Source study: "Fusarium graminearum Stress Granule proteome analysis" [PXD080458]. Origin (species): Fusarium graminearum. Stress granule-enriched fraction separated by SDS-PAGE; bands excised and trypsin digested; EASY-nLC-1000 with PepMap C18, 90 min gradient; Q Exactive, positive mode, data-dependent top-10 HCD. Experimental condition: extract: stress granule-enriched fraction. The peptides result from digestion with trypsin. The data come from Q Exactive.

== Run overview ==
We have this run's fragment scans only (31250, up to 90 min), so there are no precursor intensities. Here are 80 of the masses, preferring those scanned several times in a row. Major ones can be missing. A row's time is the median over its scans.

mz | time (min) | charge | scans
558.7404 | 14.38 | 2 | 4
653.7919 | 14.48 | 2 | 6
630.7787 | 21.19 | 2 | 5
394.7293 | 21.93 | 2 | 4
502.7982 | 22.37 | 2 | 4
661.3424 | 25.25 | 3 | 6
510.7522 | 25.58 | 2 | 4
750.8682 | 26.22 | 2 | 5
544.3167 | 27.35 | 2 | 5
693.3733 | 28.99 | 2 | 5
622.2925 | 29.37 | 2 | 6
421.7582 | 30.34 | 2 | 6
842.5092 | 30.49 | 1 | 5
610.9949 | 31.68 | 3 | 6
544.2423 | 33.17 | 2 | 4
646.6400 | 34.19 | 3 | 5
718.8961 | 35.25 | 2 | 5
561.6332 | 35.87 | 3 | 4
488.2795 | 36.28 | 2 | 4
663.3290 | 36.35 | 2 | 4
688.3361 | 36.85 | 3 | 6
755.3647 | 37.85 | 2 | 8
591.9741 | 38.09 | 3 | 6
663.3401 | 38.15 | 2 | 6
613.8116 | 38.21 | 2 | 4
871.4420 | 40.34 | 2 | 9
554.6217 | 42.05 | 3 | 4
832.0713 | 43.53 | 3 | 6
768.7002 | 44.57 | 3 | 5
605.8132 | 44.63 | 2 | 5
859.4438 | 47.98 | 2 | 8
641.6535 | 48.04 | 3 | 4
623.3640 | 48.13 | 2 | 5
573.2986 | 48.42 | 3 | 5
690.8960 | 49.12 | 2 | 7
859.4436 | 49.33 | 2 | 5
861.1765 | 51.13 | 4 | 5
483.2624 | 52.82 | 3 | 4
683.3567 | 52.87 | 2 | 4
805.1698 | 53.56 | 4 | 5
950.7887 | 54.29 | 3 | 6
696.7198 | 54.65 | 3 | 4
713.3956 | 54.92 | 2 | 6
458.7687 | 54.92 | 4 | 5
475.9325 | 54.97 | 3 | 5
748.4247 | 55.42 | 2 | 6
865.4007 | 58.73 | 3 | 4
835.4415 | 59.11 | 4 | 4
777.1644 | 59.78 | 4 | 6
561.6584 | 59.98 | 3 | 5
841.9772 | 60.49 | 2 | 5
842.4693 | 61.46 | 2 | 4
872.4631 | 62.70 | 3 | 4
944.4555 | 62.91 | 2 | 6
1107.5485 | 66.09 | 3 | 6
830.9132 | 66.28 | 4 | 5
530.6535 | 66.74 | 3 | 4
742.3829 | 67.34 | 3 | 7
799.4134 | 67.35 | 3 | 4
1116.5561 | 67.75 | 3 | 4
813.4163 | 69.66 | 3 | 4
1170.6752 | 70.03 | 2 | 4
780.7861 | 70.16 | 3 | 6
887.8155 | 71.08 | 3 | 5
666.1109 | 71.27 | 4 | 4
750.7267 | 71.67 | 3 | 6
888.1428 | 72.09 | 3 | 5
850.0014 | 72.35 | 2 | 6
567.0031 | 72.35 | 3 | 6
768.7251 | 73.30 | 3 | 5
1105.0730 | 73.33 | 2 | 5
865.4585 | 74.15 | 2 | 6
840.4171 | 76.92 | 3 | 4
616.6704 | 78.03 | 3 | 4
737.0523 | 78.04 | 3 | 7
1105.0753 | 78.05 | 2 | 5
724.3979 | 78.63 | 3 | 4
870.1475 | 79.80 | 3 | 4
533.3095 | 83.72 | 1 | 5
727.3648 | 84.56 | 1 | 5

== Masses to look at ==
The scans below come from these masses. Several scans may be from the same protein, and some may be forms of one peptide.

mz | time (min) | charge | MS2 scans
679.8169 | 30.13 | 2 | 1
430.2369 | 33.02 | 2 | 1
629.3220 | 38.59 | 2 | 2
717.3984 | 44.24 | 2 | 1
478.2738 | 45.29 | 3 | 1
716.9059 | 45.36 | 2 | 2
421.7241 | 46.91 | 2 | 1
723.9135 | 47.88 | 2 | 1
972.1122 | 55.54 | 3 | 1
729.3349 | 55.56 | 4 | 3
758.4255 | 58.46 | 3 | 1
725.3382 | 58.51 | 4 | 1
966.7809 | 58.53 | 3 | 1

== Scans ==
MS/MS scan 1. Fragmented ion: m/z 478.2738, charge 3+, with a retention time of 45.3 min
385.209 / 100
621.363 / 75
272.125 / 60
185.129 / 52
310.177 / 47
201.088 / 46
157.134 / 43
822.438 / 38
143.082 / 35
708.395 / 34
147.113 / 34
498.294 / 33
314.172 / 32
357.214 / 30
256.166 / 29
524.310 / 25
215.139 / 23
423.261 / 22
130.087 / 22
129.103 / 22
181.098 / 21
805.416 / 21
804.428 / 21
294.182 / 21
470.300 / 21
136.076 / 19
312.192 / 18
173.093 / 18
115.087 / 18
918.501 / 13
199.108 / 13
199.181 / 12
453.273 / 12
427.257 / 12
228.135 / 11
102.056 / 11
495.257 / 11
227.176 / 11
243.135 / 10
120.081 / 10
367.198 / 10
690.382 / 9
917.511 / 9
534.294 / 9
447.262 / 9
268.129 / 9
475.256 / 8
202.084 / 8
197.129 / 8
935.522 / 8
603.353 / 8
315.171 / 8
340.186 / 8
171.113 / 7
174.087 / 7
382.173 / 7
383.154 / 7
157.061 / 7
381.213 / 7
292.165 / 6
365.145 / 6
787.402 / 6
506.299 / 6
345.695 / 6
Likeliest peptide: IAAEILNSPTLYK
Reliability: confident
Source protein: Aspartate aminotransferase (FUG_LOCUS296850, A0A4U9FAG3, Gibberella zeae)
Marked peaks:
- immonium E, 102.056
- int(AA-CO), 115.087
- y1-H2O+, 129.103
- y1-NH3+, 130.087
- immonium Y, 136.076
- int(AA), 143.082
- y1+, 147.113
- a2+, 157.134
- int(PT-CO), 171.113
- int(AE-CO), 173.093
- int(NS-CO), 174.087
- int(PT-H2O), 181.098
- b2+, 185.129
- int(TL-H2O), 197.129
- int(PT), 199.108
- int(IL-CO), 199.181
- int(AE), 201.088
- int(NS), 202.084
- int(TL), 215.139
- int(IL), 227.176
- int(LN), 228.135
- int(EI), 243.135
- b3+, 256.166
- int(AAE), 272.125
- y2-H2O+, 292.165
- int(PTL-H2O), 294.182
- y2+, 310.177
- int(PTL), 312.192
- int(AEI), 314.172
- y6-H2O++, 345.695
- a4+, 357.214
- b4-H2O+, 367.198
- b4+, 385.209
- y3+, 423.261
- int(AEIL), 427.257
- a5+, 470.300
- int(PTLY), 475.256
- b5+, 498.294
- y4-H2O+, 506.299
- y4+, 524.310
- y5-H2O+, 603.353
- y5+, 621.363
- y6-H2O+, 690.382
- y6+, 708.395
- y7-H2O+, 804.428
- y7-NH3+, 805.416
- y7+, 822.438
- y8-H2O+, 917.511
- y8-NH3+, 918.501
- y8+, 935.522

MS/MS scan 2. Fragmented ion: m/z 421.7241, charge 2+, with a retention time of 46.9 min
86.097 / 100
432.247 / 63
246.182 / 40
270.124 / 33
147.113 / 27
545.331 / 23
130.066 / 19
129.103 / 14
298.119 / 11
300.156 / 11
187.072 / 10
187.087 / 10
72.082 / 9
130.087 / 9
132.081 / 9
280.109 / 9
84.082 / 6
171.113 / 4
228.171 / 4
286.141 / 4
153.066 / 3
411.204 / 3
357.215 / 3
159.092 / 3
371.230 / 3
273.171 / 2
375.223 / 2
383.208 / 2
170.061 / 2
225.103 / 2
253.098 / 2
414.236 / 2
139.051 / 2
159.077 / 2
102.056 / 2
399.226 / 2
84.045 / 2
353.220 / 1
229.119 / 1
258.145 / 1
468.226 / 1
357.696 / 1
Likeliest peptide: [Gln->pyro-Glu]-QWLGEVK
Reliability: confident
Source protein: Aspartate aminotransferase (FUG_LOCUS296850, A0A4U9FAG3, Gibberella zeae)
Marked peaks:
- immonium V, 72.082
- a1+, 84.045
- immonium K-NH3, 84.082
- immonium L/I, 86.097
- immonium E, 102.056
- y1-H2O+, 129.103
- y1-NH3+, 130.087
- y1+, 147.113
- int(GE-CO), 159.077
- immonium W, 159.092
- int(LG), 171.113
- int(GE), 187.072
- y2-H2O+, 228.171
- int(EV), 229.119
- y2+, 246.182
- a2+, 270.124
- y5++, 273.171
- b2-H2O+, 280.109
- int(GEV), 286.141
- b2+, 298.119
- int(LGE), 300.156
- y3-H2O+, 357.215
- y6-NH3++, 357.696
- y3+, 375.223
- a3+, 383.208
- int(LGEV), 399.226
- b3+, 411.204
- y4-H2O+, 414.236
- y4+, 432.247
- b4+, 468.226
- y5+, 545.331

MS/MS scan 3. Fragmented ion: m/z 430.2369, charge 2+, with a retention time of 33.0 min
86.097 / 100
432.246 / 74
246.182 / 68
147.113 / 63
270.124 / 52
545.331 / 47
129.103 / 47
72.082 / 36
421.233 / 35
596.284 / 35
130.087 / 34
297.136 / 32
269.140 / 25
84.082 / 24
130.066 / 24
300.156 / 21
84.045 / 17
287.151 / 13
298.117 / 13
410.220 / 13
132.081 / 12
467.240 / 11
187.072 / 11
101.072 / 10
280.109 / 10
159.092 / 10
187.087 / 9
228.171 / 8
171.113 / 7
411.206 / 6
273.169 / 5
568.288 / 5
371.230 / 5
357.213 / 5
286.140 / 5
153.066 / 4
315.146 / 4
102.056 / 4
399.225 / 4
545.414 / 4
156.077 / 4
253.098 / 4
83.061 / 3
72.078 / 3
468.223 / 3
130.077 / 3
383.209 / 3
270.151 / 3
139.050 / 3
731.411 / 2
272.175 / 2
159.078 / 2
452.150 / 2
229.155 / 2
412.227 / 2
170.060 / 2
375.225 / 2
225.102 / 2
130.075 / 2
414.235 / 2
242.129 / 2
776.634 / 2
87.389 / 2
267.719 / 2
Compared with scan 2, the neutral mass is about 17.03 Da heavier. Shared peaks include scan 2's y1+, y2+, y3+, y4+, y5+ and y5++. Moved by the same mass: scan 2's b2+ to 315.146.
Likeliest peptide: QWLGEVK
Reliability: confident
Source protein: Aspartate aminotransferase (FUG_LOCUS296850, A0A4U9FAG3, Gibberella zeae)
Marked peaks:
- immonium V, 72.082
- immonium E-H2O, 84.045
- immonium K-NH3, 84.082
- immonium L/I, 86.097
- a1+, 101.072
- immonium E, 102.056
- y1-H2O+, 129.103
- y1-NH3+, 130.087
- y1+, 147.113
- int(GE-CO), 159.078
- immonium W, 159.092
- int(LG), 171.113
- int(GE), 187.072
- y2-H2O+, 228.171
- y2-NH3+, 229.155
- y2+, 246.182
- y5++, 273.169
- int(GEV), 286.140
- a2+, 287.151
- b2-H2O+, 297.136
- b2-NH3+, 298.117
- int(LGE), 300.156
- b2+, 315.146
- y3-H2O+, 357.213
- y3+, 375.225
- int(LGEV), 399.225
- b3-H2O+, 410.220
- b3-NH3+, 411.206
- y4-H2O+, 414.235
- prec-H2O++, 421.233
- y4+, 432.246
- b4-H2O+, 467.240
- b4-NH3+, 468.223
- y5+, 545.331
- b5-H2O+, 596.284
- y6+, 731.411

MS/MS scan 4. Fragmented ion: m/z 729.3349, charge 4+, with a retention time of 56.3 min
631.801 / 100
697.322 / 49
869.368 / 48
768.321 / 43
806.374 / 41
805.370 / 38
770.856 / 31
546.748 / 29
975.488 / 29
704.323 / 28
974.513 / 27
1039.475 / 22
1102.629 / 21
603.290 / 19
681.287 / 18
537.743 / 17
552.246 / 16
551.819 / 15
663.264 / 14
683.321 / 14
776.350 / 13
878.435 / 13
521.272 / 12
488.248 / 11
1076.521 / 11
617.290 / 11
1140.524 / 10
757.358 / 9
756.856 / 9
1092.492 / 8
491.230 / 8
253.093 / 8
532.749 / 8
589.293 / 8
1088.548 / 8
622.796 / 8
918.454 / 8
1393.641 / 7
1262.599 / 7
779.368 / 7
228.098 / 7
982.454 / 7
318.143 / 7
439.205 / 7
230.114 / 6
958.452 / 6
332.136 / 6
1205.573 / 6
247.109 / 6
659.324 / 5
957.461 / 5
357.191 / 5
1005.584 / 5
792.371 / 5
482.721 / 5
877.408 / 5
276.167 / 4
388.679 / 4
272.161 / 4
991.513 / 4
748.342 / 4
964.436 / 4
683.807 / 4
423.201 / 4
Likeliest peptide: HDWSHITSQIGMFAYTGLTSEEM[Oxidation]TR
Reliability: confident
Source protein: Aspartate aminotransferase (FUG_LOCUS296850, A0A4U9FAG3, Gibberella zeae)
Marked peaks:
- b2+, 253.093
- int(TGL), 272.161
- y2+, 276.167
- b5++, 332.136
- b6++, 388.679
- y3+, 423.201
- b7++, 439.205
- b8++, 482.721
- y4-CH4SO+, 488.248
- b9-H2O++, 537.743
- b9++, 546.748
- y4+, 552.246
- b10++, 603.290
- y5-CH4SO+, 617.290
- b11-H2O++, 622.796
- b11++, 631.801
- b5+, 663.264
- y5+, 681.287
- b12++, 697.322
- y6-CH4SO+, 704.323
- y6+, 768.321
- b13++, 770.856
- b6+, 776.350
- y7-CH4SO+, 805.370
- b14++, 806.374
- y7+, 869.368
- y8-CH4SO+, 918.454
- b8+, 964.436
- y8+, 982.454
- y9+, 1039.475
- y10-CH4SO+, 1076.521
- b9+, 1092.492
- y10+, 1140.524
- b10+, 1205.573
- b11+, 1262.599
- b12+, 1393.641

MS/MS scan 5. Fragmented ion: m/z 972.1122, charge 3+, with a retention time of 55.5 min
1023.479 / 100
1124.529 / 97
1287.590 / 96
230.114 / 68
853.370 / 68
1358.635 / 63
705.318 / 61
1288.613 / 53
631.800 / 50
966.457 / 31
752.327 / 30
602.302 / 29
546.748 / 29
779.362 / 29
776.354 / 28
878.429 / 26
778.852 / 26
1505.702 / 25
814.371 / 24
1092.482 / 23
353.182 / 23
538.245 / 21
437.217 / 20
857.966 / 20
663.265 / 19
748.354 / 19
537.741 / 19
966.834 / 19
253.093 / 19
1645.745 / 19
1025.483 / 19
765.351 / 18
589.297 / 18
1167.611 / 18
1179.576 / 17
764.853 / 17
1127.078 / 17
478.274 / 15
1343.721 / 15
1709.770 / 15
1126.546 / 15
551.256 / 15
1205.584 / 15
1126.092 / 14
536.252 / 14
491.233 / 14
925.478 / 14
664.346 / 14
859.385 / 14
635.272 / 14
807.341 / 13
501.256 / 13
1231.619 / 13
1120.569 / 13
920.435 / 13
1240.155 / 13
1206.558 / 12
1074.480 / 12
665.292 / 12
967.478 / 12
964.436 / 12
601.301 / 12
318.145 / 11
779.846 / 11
The same neutral mass as scan 4, in a different charge state. A modification may sit on another residue here, which would move the fragments between the two sites. Recurring here: that scan's b2+, b5+, b6+, b8+, b9+, b9++, b10+ and b11++.
Likeliest peptide: HDWSHITSQIGM[Oxidation]FAYTGLTSEEMTR
Reliability: confident
Source protein: Aspartate aminotransferase (FUG_LOCUS296850, A0A4U9FAG3, Gibberella zeae)
Marked peaks:
- b2+, 253.093
- y4+, 536.252
- b9-H2O++, 537.741
- b9-H2O++ M+1, 538.245
- b9++, 546.748
- b11++, 631.800
- a5+, 635.272
- b5+, 663.265
- y5+, 665.292
- b12++, 705.318
- a6+, 748.354
- y6+, 752.327
- b6+, 776.354
- b13++, 778.852
- b14++, 814.371
- y7+, 853.370
- b7-H2O+, 859.385
- b8+, 964.436
- y8+, 966.457
- y9+, 1023.479
- b9-H2O+, 1074.480
- b9+, 1092.482
- y10+, 1124.529
- y20++, 1126.546
- b10+, 1205.584
- y11+, 1287.590
- y12+, 1358.635
- y13+, 1505.702
- y15+, 1709.770

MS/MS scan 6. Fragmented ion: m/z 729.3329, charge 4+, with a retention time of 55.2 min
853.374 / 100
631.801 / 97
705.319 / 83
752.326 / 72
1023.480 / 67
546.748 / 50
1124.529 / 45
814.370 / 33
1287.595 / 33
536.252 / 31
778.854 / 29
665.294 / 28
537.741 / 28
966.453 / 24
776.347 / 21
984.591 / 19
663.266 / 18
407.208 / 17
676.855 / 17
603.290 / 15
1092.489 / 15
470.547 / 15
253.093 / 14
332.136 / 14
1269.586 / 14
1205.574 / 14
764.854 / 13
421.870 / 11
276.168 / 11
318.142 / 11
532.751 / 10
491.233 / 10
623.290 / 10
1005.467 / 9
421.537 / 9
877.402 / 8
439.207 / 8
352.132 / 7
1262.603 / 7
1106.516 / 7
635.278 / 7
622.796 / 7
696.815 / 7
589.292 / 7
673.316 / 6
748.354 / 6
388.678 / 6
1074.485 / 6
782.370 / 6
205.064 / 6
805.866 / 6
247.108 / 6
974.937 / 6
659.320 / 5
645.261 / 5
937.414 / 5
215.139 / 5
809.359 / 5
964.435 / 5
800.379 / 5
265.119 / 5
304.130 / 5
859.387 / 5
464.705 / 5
The same precursor as scan 4. A modification may sit on another residue here, which would move the fragments between the two sites. Recurring here: that scan's b8+, b9+, b9++, b10+, b10++, b11+, b11++ and y2+.
Likeliest peptide: HDWSHITSQIGM[Oxidation]FAYTGLTSEEMTR
Reliability: confident
Source protein: Aspartate aminotransferase (FUG_LOCUS296850, A0A4U9FAG3, Gibberella zeae)
Marked peaks:
- int(GM[Oxidation]), 205.064
- int(IT), 215.139
- int(YT-H2O), 247.108
- b2+, 253.093
- int(YT), 265.119
- y2+, 276.168
- b5++, 332.136
- int(GM[Oxidation]F), 352.132
- b6++, 388.678
- y3+, 407.208
- b11+++, 421.537
- b11+++ M+1, 421.870
- b7++, 439.207
- b12+++, 470.547
- y4+, 536.252
- b9-H2O++, 537.741
- b9++, 546.748
- b10++, 603.290
- b11-H2O++, 622.796
- b11-NH3++, 623.290
- b11++, 631.801
- b5-H2O+, 645.261
- b5+, 663.266
- y5+, 665.294
- b12++, 705.319
- a6+, 748.354
- y6+, 752.326
- b6+, 776.347
- b13++, 778.854
- b14-NH3++, 805.866
- b14++, 814.370
- y7+, 853.374
- b7-H2O+, 859.387
- b7+, 877.402
- b16-H2O++, 937.414
- b8+, 964.435
- y8+, 966.453
- b17++, 974.937
- y9-H2O+, 1005.467
- y9+, 1023.480
- b9-H2O+, 1074.485
- b9+, 1092.489
- y10-H2O+, 1106.516
- y10+, 1124.529
- b10+, 1205.574
- b11+, 1262.603
- y11-H2O+, 1269.586
- y11+, 1287.595

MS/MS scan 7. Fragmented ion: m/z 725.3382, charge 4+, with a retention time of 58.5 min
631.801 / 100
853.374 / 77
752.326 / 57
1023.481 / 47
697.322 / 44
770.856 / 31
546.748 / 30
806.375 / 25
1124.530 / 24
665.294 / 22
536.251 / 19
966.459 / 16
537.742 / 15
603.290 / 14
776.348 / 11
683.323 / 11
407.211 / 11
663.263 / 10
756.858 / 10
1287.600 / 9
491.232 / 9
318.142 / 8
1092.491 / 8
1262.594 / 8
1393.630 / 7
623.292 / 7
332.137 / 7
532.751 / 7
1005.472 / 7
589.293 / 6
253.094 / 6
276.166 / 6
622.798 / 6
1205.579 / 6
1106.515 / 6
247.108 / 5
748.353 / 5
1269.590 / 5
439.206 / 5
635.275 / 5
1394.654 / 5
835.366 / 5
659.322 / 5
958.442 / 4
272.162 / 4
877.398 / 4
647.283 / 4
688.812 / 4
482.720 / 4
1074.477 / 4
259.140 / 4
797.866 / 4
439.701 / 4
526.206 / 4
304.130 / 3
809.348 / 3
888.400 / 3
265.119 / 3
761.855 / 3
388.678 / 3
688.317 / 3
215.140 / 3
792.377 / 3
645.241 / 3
Against scan 6, the neutral mass is about 15.98 Da lighter. Recurring here: that scan's y4+, y5+, y6+, y7+, y8+, y9+, y10+ and y11+. Shifted by that mass, divided by the ion's charge: scan 6's b12++ to 697.322, b13++ to 770.856, b14++ to 806.375.
Likeliest peptide: HDWSHITSQIGMFAYTGLTSEEMTR
Reliability: confident
Source protein: Aspartate aminotransferase (FUG_LOCUS296850, A0A4U9FAG3, Gibberella zeae)
Marked peaks:
- int(IT), 215.140
- int(YT-H2O), 247.108
- b2+, 253.094
- y2-NH3+, 259.140
- int(YT), 265.119
- int(TGL), 272.162
- y2+, 276.166
- b5++, 332.137
- b6++, 388.678
- y3+, 407.211
- b7++, 439.206
- b8++, 482.720
- b4+, 526.206
- y4+, 536.251
- b9-H2O++, 537.742
- b9++, 546.748
- b10++, 603.290
- b11-H2O++, 622.798
- b11-NH3++, 623.292
- b11++, 631.801
- a5+, 635.275
- y5-H2O+, 647.283
- b5+, 663.263
- y5+, 665.294
- b12-H2O++, 688.317
- b12-NH3++, 688.812
- b12++, 697.322
- a6+, 748.353
- y6+, 752.326
- b13-H2O++, 761.855
- b13++, 770.856
- b6+, 776.348
- b14-NH3++, 797.866
- b14++, 806.375
- y7-H2O+, 835.366
- y7+, 853.374
- b7+, 877.398
- y8+, 966.459
- y9-H2O+, 1005.472
- y9+, 1023.481
- b9-H2O+, 1074.477
- b9+, 1092.491
- y10-H2O+, 1106.515
- y10+, 1124.530
- b10+, 1205.579
- b11+, 1262.594
- y11-H2O+, 1269.590
- y11+, 1287.600
- b12+, 1393.630

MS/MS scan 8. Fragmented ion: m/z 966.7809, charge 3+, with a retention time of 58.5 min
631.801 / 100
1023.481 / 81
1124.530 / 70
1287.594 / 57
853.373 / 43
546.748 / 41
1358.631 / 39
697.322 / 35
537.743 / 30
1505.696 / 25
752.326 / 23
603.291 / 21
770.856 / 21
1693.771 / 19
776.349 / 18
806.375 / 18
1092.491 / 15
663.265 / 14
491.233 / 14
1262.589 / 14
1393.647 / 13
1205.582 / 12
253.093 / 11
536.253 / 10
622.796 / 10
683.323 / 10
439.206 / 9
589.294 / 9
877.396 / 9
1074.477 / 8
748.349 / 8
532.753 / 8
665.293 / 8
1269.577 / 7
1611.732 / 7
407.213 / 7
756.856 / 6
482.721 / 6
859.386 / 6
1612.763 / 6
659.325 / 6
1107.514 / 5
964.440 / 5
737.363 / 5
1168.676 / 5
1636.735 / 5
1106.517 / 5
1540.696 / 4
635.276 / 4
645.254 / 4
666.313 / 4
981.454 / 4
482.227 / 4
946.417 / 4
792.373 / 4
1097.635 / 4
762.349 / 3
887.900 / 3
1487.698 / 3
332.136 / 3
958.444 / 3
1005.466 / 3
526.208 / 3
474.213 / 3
The same neutral mass as scan 7, in a different charge state and at about the same time. Shared peaks include that scan's y3+, y4+, y5+, y6+, y7+, y9+, y10+ and y11+.
Likeliest peptide: HDWSHITSQIGMFAYTGLTSEEMTR
Reliability: confident
Source protein: Aspartate aminotransferase (FUG_LOCUS296850, A0A4U9FAG3, Gibberella zeae)
Marked peaks:
- b2+, 253.093
- b5++, 332.136
- y3+, 407.213
- b7++, 439.206
- b8++, 482.721
- b4+, 526.208
- y4+, 536.253
- b9-H2O++, 537.743
- b9++, 546.748
- b10++, 603.291
- b11-H2O++, 622.796
- b11++, 631.801
- b5-H2O+, 645.254
- b5+, 663.265
- y5+, 665.293
- b12++, 697.322
- y6+, 752.326
- b13-NH3++, 762.349
- b13++, 770.856
- b6+, 776.349
- b14++, 806.375
- y7+, 853.373
- b7-H2O+, 859.386
- b7+, 877.396
- b15++, 887.900
- b8-H2O+, 946.417
- b8+, 964.440
- y9-H2O+, 1005.466
- y9+, 1023.481
- b9-H2O+, 1074.477
- b9+, 1092.491
- y10-H2O+, 1106.517
- y10-NH3+, 1107.514
- y10+, 1124.530
- b10+, 1205.582
- b11+, 1262.589
- y11-H2O+, 1269.577
- y11+, 1287.594
- y12+, 1358.631
- b12+, 1393.647
- y13-H2O+, 1487.698
- y13+, 1505.696
- b13+, 1540.696
- b14+, 1611.732
- y14+, 1636.735
- y15+, 1693.771

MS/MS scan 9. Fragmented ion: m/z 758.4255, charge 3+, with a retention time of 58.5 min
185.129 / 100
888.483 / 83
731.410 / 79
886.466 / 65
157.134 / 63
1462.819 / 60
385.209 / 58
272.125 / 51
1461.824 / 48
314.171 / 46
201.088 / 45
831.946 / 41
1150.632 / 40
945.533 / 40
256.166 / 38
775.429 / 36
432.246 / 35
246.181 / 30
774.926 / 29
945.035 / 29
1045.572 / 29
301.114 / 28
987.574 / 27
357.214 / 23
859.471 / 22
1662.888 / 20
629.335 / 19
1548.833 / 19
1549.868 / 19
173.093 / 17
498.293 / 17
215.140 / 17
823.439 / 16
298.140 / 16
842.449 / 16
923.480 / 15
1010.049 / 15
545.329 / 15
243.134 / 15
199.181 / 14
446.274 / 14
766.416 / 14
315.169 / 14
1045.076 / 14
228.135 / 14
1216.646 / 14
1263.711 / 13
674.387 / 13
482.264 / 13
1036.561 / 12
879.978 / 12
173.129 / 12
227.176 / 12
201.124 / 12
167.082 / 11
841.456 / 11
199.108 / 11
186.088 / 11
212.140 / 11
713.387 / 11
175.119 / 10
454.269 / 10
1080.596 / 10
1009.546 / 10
Against scan 1, the neutral mass is about 840.46 Da heavier. Shared peaks include scan 1's b2+, b3+, b4+ and b5+. Moved by the same mass: that scan's y1+ to 987.574 (y8+ here), y2+ to 1150.632 (y9+ here), y3+ to 1263.711 (y10+ here), y5+ to 1461.824 (y12+ here), y6+ to 1548.833 (y13+ here).
Likeliest peptide: IAAEILNSPTLYKQWLGEVK
Reliability: confident
Source protein: Aspartate aminotransferase (FUG_LOCUS296850, A0A4U9FAG3, Gibberella zeae)
Marked peaks:
- a2+, 157.134
- int(AE-CO), 173.093
- b2+, 185.129
- int(PT), 199.108
- int(IL-CO), 199.181
- int(AE), 201.088
- int(TL), 215.140
- int(IL), 227.176
- int(LN), 228.135
- int(EI), 243.134
- y2+, 246.181
- b3+, 256.166
- int(AAE), 272.125
- int(AEI), 314.171
- int(LNS), 315.169
- y3-H2O+, 357.214
- b4+, 385.209
- y4+, 432.246
- b5+, 498.293
- y5+, 545.329
- y6+, 731.410
- y13-NH3++, 766.416
- y13++, 774.926
- y13++ M+1, 775.429
- y14-NH3++, 823.439
- y14++, 831.946
- y7-H2O+, 841.456
- y7-NH3+, 842.449
- y7+, 859.471
- y15-NH3++, 879.978
- y15++, 888.483
- y16++, 945.035
- y16++ M+1, 945.533
- y8+, 987.574
- y17++, 1009.546
- y17++ M+1, 1010.049
- y18-NH3++, 1036.561
- y18++, 1045.076
- y18++ M+1, 1045.572
- y19++, 1080.596
- y9+, 1150.632
- y10+, 1263.711
- y12+, 1461.824
- y12+ M+1, 1462.819
- y13+, 1548.833
- y14+, 1662.888

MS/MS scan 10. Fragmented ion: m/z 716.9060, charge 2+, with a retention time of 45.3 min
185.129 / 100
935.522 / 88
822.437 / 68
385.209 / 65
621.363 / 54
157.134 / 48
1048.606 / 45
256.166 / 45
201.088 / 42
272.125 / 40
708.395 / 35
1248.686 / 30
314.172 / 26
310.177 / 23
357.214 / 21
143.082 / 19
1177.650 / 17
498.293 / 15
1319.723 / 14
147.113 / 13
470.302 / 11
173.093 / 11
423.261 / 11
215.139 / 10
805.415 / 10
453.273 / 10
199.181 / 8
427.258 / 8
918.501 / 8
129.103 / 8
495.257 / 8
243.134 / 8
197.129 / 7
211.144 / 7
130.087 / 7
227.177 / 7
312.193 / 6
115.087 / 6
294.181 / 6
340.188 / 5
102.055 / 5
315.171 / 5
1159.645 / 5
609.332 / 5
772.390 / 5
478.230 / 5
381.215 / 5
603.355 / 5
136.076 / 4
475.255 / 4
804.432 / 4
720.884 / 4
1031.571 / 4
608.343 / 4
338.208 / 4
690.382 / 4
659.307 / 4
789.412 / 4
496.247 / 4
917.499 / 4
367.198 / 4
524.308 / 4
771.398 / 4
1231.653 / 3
The same neutral mass as scan 1, in a different charge state and at about the same time. Recurring here: that scan's y1+, y2+, y3+, y4+, y5+, y6+, y7+ and y8+.
Likeliest peptide: IAAEILNSPTLYK
Reliability: confident
Source protein: Aspartate aminotransferase (FUG_LOCUS296850, A0A4U9FAG3, Gibberella zeae)
Marked peaks:
- immonium E, 102.055
- int(AA-CO), 115.087
- y1-H2O+, 129.103
- y1-NH3+, 130.087
- immonium Y, 136.076
- int(AA), 143.082
- y1+, 147.113
- a2+, 157.134
- int(AE-CO), 173.093
- b2+, 185.129
- int(TL-H2O), 197.129
- int(IL-CO), 199.181
- int(AE), 201.088
- int(TL), 215.139
- int(IL), 227.177
- int(EI), 243.134
- b3+, 256.166
- int(AAE), 272.125
- int(PTL-H2O), 294.181
- y2+, 310.177
- int(PTL), 312.193
- int(AEI), 314.172
- a4+, 357.214
- b4-H2O+, 367.198
- b4+, 385.209
- y3+, 423.261
- int(AEIL), 427.258
- a5+, 470.302
- int(PTLY), 475.255
- b5+, 498.293
- y4+, 524.308
- y5-H2O+, 603.355
- y5+, 621.363
- y6-H2O+, 690.382
- y6+, 708.395
- y7-H2O+, 804.432
- y7-NH3+, 805.415
- y7+, 822.437
- y8-NH3+, 918.501
- y8+, 935.522
- y9-NH3+, 1031.571
- y9+, 1048.606
- y10-H2O+, 1159.645
- y10+, 1177.650
- y11-NH3+, 1231.653
- y11+, 1248.686
- y12+, 1319.723

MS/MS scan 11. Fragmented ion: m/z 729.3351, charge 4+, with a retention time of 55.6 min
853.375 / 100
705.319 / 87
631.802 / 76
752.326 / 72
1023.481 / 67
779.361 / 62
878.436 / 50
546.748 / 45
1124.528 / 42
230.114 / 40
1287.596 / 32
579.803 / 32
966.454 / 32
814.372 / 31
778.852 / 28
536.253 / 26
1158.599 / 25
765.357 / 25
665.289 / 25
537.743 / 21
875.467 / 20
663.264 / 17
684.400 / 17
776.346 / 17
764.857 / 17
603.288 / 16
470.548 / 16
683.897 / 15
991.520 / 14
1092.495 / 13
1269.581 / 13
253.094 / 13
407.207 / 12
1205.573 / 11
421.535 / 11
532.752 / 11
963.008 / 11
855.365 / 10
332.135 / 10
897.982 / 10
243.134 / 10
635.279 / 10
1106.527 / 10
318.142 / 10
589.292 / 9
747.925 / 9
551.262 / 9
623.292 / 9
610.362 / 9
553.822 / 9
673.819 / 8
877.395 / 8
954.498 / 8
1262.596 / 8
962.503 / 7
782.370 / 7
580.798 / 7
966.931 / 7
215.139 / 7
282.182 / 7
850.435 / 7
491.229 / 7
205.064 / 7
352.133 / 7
Same precursor as scan 4. A modification may sit on another residue here, which would move the fragments between the two sites. The peaks in common include that scan's b5++, b6+, b9+, b9++, b10+, b10++, b11+ and b11++.
Likeliest peptide: HDWSHITSQIGM[Oxidation]FAYTGLTSEEMTR
Reliability: confident
Source protein: Aspartate aminotransferase (FUG_LOCUS296850, A0A4U9FAG3, Gibberella zeae)
Marked peaks:
- int(GM[Oxidation]), 205.064
- int(IT), 215.139
- b2+, 253.094
- b5++, 332.135
- int(GM[Oxidation]F), 352.133
- y3+, 407.207
- b11+++, 421.535
- b12+++, 470.548
- y4+, 536.253
- b9-H2O++, 537.743
- b9++, 546.748
- b10++, 603.288
- b11-NH3++, 623.292
- b11++, 631.802
- b5+, 663.264
- y5+, 665.289
- b12++, 705.319
- y6+, 752.326
- b6+, 776.346
- b13++, 778.852
- b14++, 814.372
- y7+, 853.375
- b7+, 877.395
- y8+, 966.454
- y9+, 1023.481
- b9+, 1092.495
- y10-H2O+, 1106.527
- y10+, 1124.528
- b10+, 1205.573
- b11+, 1262.596
- y11-H2O+, 1269.581
- y11+, 1287.596

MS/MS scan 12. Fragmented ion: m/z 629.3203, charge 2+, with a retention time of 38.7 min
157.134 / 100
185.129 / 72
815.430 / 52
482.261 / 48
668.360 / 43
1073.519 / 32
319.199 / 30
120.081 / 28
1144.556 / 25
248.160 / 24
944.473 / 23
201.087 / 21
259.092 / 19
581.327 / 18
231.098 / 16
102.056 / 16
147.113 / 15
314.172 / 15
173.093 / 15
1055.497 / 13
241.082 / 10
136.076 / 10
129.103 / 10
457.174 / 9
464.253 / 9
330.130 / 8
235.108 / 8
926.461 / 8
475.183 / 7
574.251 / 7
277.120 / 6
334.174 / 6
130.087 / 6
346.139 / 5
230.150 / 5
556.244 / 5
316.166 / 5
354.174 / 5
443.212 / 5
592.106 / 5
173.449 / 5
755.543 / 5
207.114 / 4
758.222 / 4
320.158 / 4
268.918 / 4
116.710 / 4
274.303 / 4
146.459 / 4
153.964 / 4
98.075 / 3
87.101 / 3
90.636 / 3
Likeliest peptide: LAEEFSVYATK
Reliability: confident
Source protein: Aspartate aminotransferase (FUG_LOCUS296850, A0A4U9FAG3, Gibberella zeae)
Marked peaks:
- immonium E, 102.056
- immonium F, 120.081
- y1-H2O+, 129.103
- y1-NH3+, 130.087
- immonium Y, 136.076
- y1+, 147.113
- a2+, 157.134
- int(AT), 173.093
- b2+, 185.129
- int(AE), 201.087
- int(FS-CO), 207.114
- y2-H2O+, 230.150
- int(EE-CO), 231.098
- int(FS), 235.108
- int(EE-H2O), 241.082
- y2+, 248.160
- int(EE), 259.092
- int(EF), 277.120
- b3+, 314.172
- int(FSV-H2O), 316.166
- y3+, 319.199
- int(AEE), 330.130
- int(FSV), 334.174
- b4+, 443.212
- y4-H2O+, 464.253
- y4+, 482.261
- y5+, 581.327
- y6+, 668.360
- y7+, 815.430
- y8-H2O+, 926.461
- y8+, 944.473
- y9-H2O+, 1055.497
- y9+, 1073.519
- y10+, 1144.556

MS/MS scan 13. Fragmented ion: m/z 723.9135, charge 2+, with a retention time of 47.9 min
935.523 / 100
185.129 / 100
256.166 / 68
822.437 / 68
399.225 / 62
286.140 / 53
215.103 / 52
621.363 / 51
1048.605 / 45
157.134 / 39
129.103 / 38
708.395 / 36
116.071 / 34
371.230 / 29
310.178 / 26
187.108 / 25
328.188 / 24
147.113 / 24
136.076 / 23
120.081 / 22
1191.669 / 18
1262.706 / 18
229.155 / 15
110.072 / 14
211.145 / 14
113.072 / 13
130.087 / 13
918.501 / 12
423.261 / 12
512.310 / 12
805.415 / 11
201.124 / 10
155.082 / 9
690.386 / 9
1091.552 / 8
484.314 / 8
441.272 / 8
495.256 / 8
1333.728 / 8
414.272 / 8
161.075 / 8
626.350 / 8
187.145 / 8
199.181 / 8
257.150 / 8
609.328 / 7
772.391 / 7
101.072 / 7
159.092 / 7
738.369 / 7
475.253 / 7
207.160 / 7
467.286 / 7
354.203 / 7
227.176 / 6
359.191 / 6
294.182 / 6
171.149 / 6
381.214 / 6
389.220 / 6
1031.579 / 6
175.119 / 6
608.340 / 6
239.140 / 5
Relative to scan 1, the neutral mass is about 14.01 Da heavier. Shared peaks include that scan's b3+, y1+, y2+, y3+, y5+, y6+, y7+ and y8+. Shifted by that mass: scan 1's b4+ to 399.225, b5+ to 512.310.
Likeliest peptide: IAAE[Methyl]ILNSPTLYK
Reliability: probable
Source protein: Aspartate aminotransferase (FUG_LOCUS296850, A0A4U9FAG3, Gibberella zeae)
Marked peaks:
- y1-H2O+, 129.103
- y1-NH3+, 130.087
- immonium Y, 136.076
- y1+, 147.113
- a2+, 157.134
- b2+, 185.129
- int(AE[Methyl]-CO), 187.108
- int(IL-CO), 199.181
- int(AE[Methyl]), 215.103
- int(IL), 227.176
- int(E[Methyl]I-CO), 229.155
- int(E[Methyl]I-H2O), 239.140
- b3+, 256.166
- int(E[Methyl]I), 257.150
- int(AAE[Methyl]), 286.140
- y2+, 310.178
- int(AE[Methyl]I), 328.188
- a4+, 371.230
- b4-H2O+, 381.214
- b4+, 399.225
- y3+, 423.261
- int(AE[Methyl]IL), 441.272
- int(PTLY), 475.253
- a5+, 484.314
- b5+, 512.310
- y5+, 621.363
- y6-H2O+, 690.386
- y6+, 708.395
- y7-NH3+, 805.415
- y7+, 822.437
- y8-NH3+, 918.501
- y8+, 935.523
- y9-NH3+, 1031.579
- y9+, 1048.605
- y10+, 1191.669
- y11+, 1262.706

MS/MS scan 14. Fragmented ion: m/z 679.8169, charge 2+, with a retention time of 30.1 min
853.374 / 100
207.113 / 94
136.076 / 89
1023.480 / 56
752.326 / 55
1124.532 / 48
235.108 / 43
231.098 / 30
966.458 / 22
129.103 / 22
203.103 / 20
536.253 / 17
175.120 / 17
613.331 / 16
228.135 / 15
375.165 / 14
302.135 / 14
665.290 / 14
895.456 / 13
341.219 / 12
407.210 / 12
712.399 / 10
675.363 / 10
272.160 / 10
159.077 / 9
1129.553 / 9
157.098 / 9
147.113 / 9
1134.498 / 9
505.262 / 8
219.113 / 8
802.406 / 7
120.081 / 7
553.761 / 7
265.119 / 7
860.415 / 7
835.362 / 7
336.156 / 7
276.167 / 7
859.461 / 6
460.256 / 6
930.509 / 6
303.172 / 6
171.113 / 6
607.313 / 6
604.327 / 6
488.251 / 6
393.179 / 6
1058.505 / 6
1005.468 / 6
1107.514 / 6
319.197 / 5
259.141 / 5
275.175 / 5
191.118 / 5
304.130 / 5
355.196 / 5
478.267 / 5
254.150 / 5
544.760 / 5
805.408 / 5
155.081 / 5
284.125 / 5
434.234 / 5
Against scan 8, this peptide measures about 1539.70 Da lighter. Shared peaks include scan 8's y3+, y4+, y5+, y6+, y7+, y9+ and y10+.
Likeliest peptide: AYTGLTSEEMTR
Reliability: confident
Source protein: Aspartate aminotransferase (FUG_LOCUS296850, A0A4U9FAG3, Gibberella zeae)
Marked peaks:
- immonium Y, 136.076
- int(TG), 159.077
- int(GL), 171.113
- y1+, 175.120
- a2+, 207.113
- b2+, 235.108
- int(TGL-H2O), 254.150
- y2-NH3+, 259.141
- int(YT), 265.119
- int(TGL), 272.160
- y2+, 276.167
- b3+, 336.156
- b4-H2O+, 375.165
- b4+, 393.179
- y3+, 407.210
- b5-H2O+, 488.251
- y4+, 536.253
- y10-H2O++, 553.761
- b6+, 607.313
- y5+, 665.290
- y6+, 752.326
- y7-H2O+, 835.362
- y7+, 853.374
- y8+, 966.458
- y9-H2O+, 1005.468
- y9+, 1023.480
- y10-NH3+, 1107.514
- y10+, 1124.532

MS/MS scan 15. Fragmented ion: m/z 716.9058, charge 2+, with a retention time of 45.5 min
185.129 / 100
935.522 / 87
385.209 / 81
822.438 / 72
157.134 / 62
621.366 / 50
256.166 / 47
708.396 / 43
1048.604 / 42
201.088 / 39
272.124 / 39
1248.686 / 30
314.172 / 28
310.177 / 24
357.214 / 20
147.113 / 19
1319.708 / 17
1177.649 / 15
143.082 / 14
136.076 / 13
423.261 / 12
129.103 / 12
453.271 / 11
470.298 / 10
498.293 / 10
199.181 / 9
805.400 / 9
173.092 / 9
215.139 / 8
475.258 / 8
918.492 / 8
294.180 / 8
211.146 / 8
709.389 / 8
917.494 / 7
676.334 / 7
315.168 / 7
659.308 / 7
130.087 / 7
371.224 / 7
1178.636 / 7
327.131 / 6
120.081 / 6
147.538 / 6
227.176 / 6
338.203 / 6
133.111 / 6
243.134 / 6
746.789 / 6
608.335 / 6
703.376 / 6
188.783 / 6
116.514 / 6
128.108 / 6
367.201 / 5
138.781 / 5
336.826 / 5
Same precursor as scan 10 and at about the same time. Recurring here: scan 10's y3+, y5+, y6+, y7+, y8+, y9+, y10+ and y11+.
Likeliest peptide: IAAEILNSPTLYK
Reliability: confident
Source protein: Aspartate aminotransferase (FUG_LOCUS296850, A0A4U9FAG3, Gibberella zeae)
Marked peaks:
- y1-H2O+, 129.103
- y1-NH3+, 130.087
- immonium Y, 136.076
- int(AA), 143.082
- y1+, 147.113
- a2+, 157.134
- int(AE-CO), 173.092
- b2+, 185.129
- int(IL-CO), 199.181
- int(AE), 201.088
- int(TL), 215.139
- int(IL), 227.176
- int(EI), 243.134
- b3+, 256.166
- int(AAE), 272.124
- y2+, 310.177
- int(AEI), 314.172
- int(LNS), 315.168
- a4+, 357.214
- b4-H2O+, 367.201
- b4+, 385.209
- y3+, 423.261
- a5+, 470.298
- int(PTLY), 475.258
- b5+, 498.293
- y5+, 621.366
- y6+, 708.396
- y7+, 822.438
- y8-NH3+, 918.492
- y8+, 935.522
- y9+, 1048.604
- y10+, 1177.649
- y11+, 1248.686

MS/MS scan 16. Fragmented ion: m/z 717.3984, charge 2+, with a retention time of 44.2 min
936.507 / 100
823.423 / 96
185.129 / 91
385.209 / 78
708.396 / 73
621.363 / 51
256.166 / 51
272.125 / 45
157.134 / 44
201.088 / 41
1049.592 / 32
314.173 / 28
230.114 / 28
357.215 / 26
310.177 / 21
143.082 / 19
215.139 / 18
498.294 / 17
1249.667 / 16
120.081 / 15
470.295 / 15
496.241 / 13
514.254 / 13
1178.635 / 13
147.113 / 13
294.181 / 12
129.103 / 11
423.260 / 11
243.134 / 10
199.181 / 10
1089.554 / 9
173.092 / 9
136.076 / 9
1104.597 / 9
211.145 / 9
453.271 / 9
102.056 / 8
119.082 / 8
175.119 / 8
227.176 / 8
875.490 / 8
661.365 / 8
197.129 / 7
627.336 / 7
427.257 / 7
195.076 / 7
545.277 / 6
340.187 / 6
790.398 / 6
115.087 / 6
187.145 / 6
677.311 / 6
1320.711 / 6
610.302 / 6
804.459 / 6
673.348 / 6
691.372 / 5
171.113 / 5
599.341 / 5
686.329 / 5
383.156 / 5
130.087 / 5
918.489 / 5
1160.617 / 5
Compared with scan 1, this peptide measures about 0.98 Da heavier. The peaks in common include that scan's b3+, b4+, b5+, y1+, y2+, y3+, y5+ and y6+. Shifted by that mass: that scan's y7+ to 823.423, y8+ to 936.507.
Likeliest peptide: IAAEILN[Deamidated]SPTLYK
Reliability: confident
Source protein: Aspartate aminotransferase (FUG_LOCUS296850, A0A4U9FAG3, Gibberella zeae)
Marked peaks:
- immonium E, 102.056
- int(AA-CO), 115.087
- y1-H2O+, 129.103
- y1-NH3+, 130.087
- immonium Y, 136.076
- int(AA), 143.082
- y1+, 147.113
- a2+, 157.134
- int(AE-CO), 173.092
- b2+, 185.129
- int(TL-CO), 187.145
- int(TL-H2O), 197.129
- int(IL-CO), 199.181
- int(AE), 201.088
- int(TL), 215.139
- int(IL), 227.176
- int(EI), 243.134
- b3+, 256.166
- int(AAE), 272.125
- y2+, 310.177
- int(AEI), 314.173
- a4+, 357.215
- b4+, 385.209
- y3+, 423.260
- int(AEIL), 427.257
- a5+, 470.295
- b5+, 498.294
- y5+, 621.363
- y6-NH3+, 691.372
- y6+, 708.396
- y7+, 823.423
- y8-H2O+, 918.489
- y8+, 936.507
- y9+, 1049.592
- y10-H2O+, 1160.617
- y10+, 1178.635
- y11+, 1249.667
- y12+, 1320.711

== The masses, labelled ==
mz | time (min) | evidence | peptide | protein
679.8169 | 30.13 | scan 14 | AYTGLTSEEMTR | Aspartate aminotransferase (A0A4U9FAG3)
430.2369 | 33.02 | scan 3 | QWLGEVK | Aspartate aminotransferase (A0A4U9FAG3)
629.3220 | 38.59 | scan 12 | LAEEFSVYATK | Aspartate aminotransferase (A0A4U9FAG3)
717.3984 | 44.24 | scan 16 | IAAEILN[Deamidated]SPTLYK | Aspartate aminotransferase (A0A4U9FAG3)
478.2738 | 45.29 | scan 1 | IAAEILNSPTLYK | Aspartate aminotransferase (A0A4U9FAG3)
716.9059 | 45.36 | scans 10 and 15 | IAAEILNSPTLYK | Aspartate aminotransferase (A0A4U9FAG3)
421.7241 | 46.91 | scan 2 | [Gln->pyro-Glu]-QWLGEVK | Aspartate aminotransferase (A0A4U9FAG3)
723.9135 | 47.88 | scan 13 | IAAE[Methyl]ILNSPTLYK | Aspartate aminotransferase (A0A4U9FAG3)
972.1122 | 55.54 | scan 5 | HDWSHITSQIGM[Oxidation]FAYTGLTSEEMTR | Aspartate aminotransferase (A0A4U9FAG3)
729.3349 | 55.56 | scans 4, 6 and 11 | HDWSHITSQIGM[Oxidation]FAYTGLTSEEMTR | Aspartate aminotransferase (A0A4U9FAG3)
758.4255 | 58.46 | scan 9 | IAAEILNSPTLYKQWLGEVK | Aspartate aminotransferase (A0A4U9FAG3)
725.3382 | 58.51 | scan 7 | HDWSHITSQIGMFAYTGLTSEEMTR | Aspartate aminotransferase (A0A4U9FAG3)
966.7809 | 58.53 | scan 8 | HDWSHITSQIGMFAYTGLTSEEMTR | Aspartate aminotransferase (A0A4U9FAG3)

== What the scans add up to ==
- Scans 1, 2, 3, 4, 5, 6, 7, 8, 9, 10, 11, 12, 13, 14, 15 and 16: 6 peptides of Aspartate aminotransferase (FUG_LOCUS296850, A0A4U9FAG3, Gibberella zeae). These scans cover residues 318-337 and 361-396 of its 422 residues.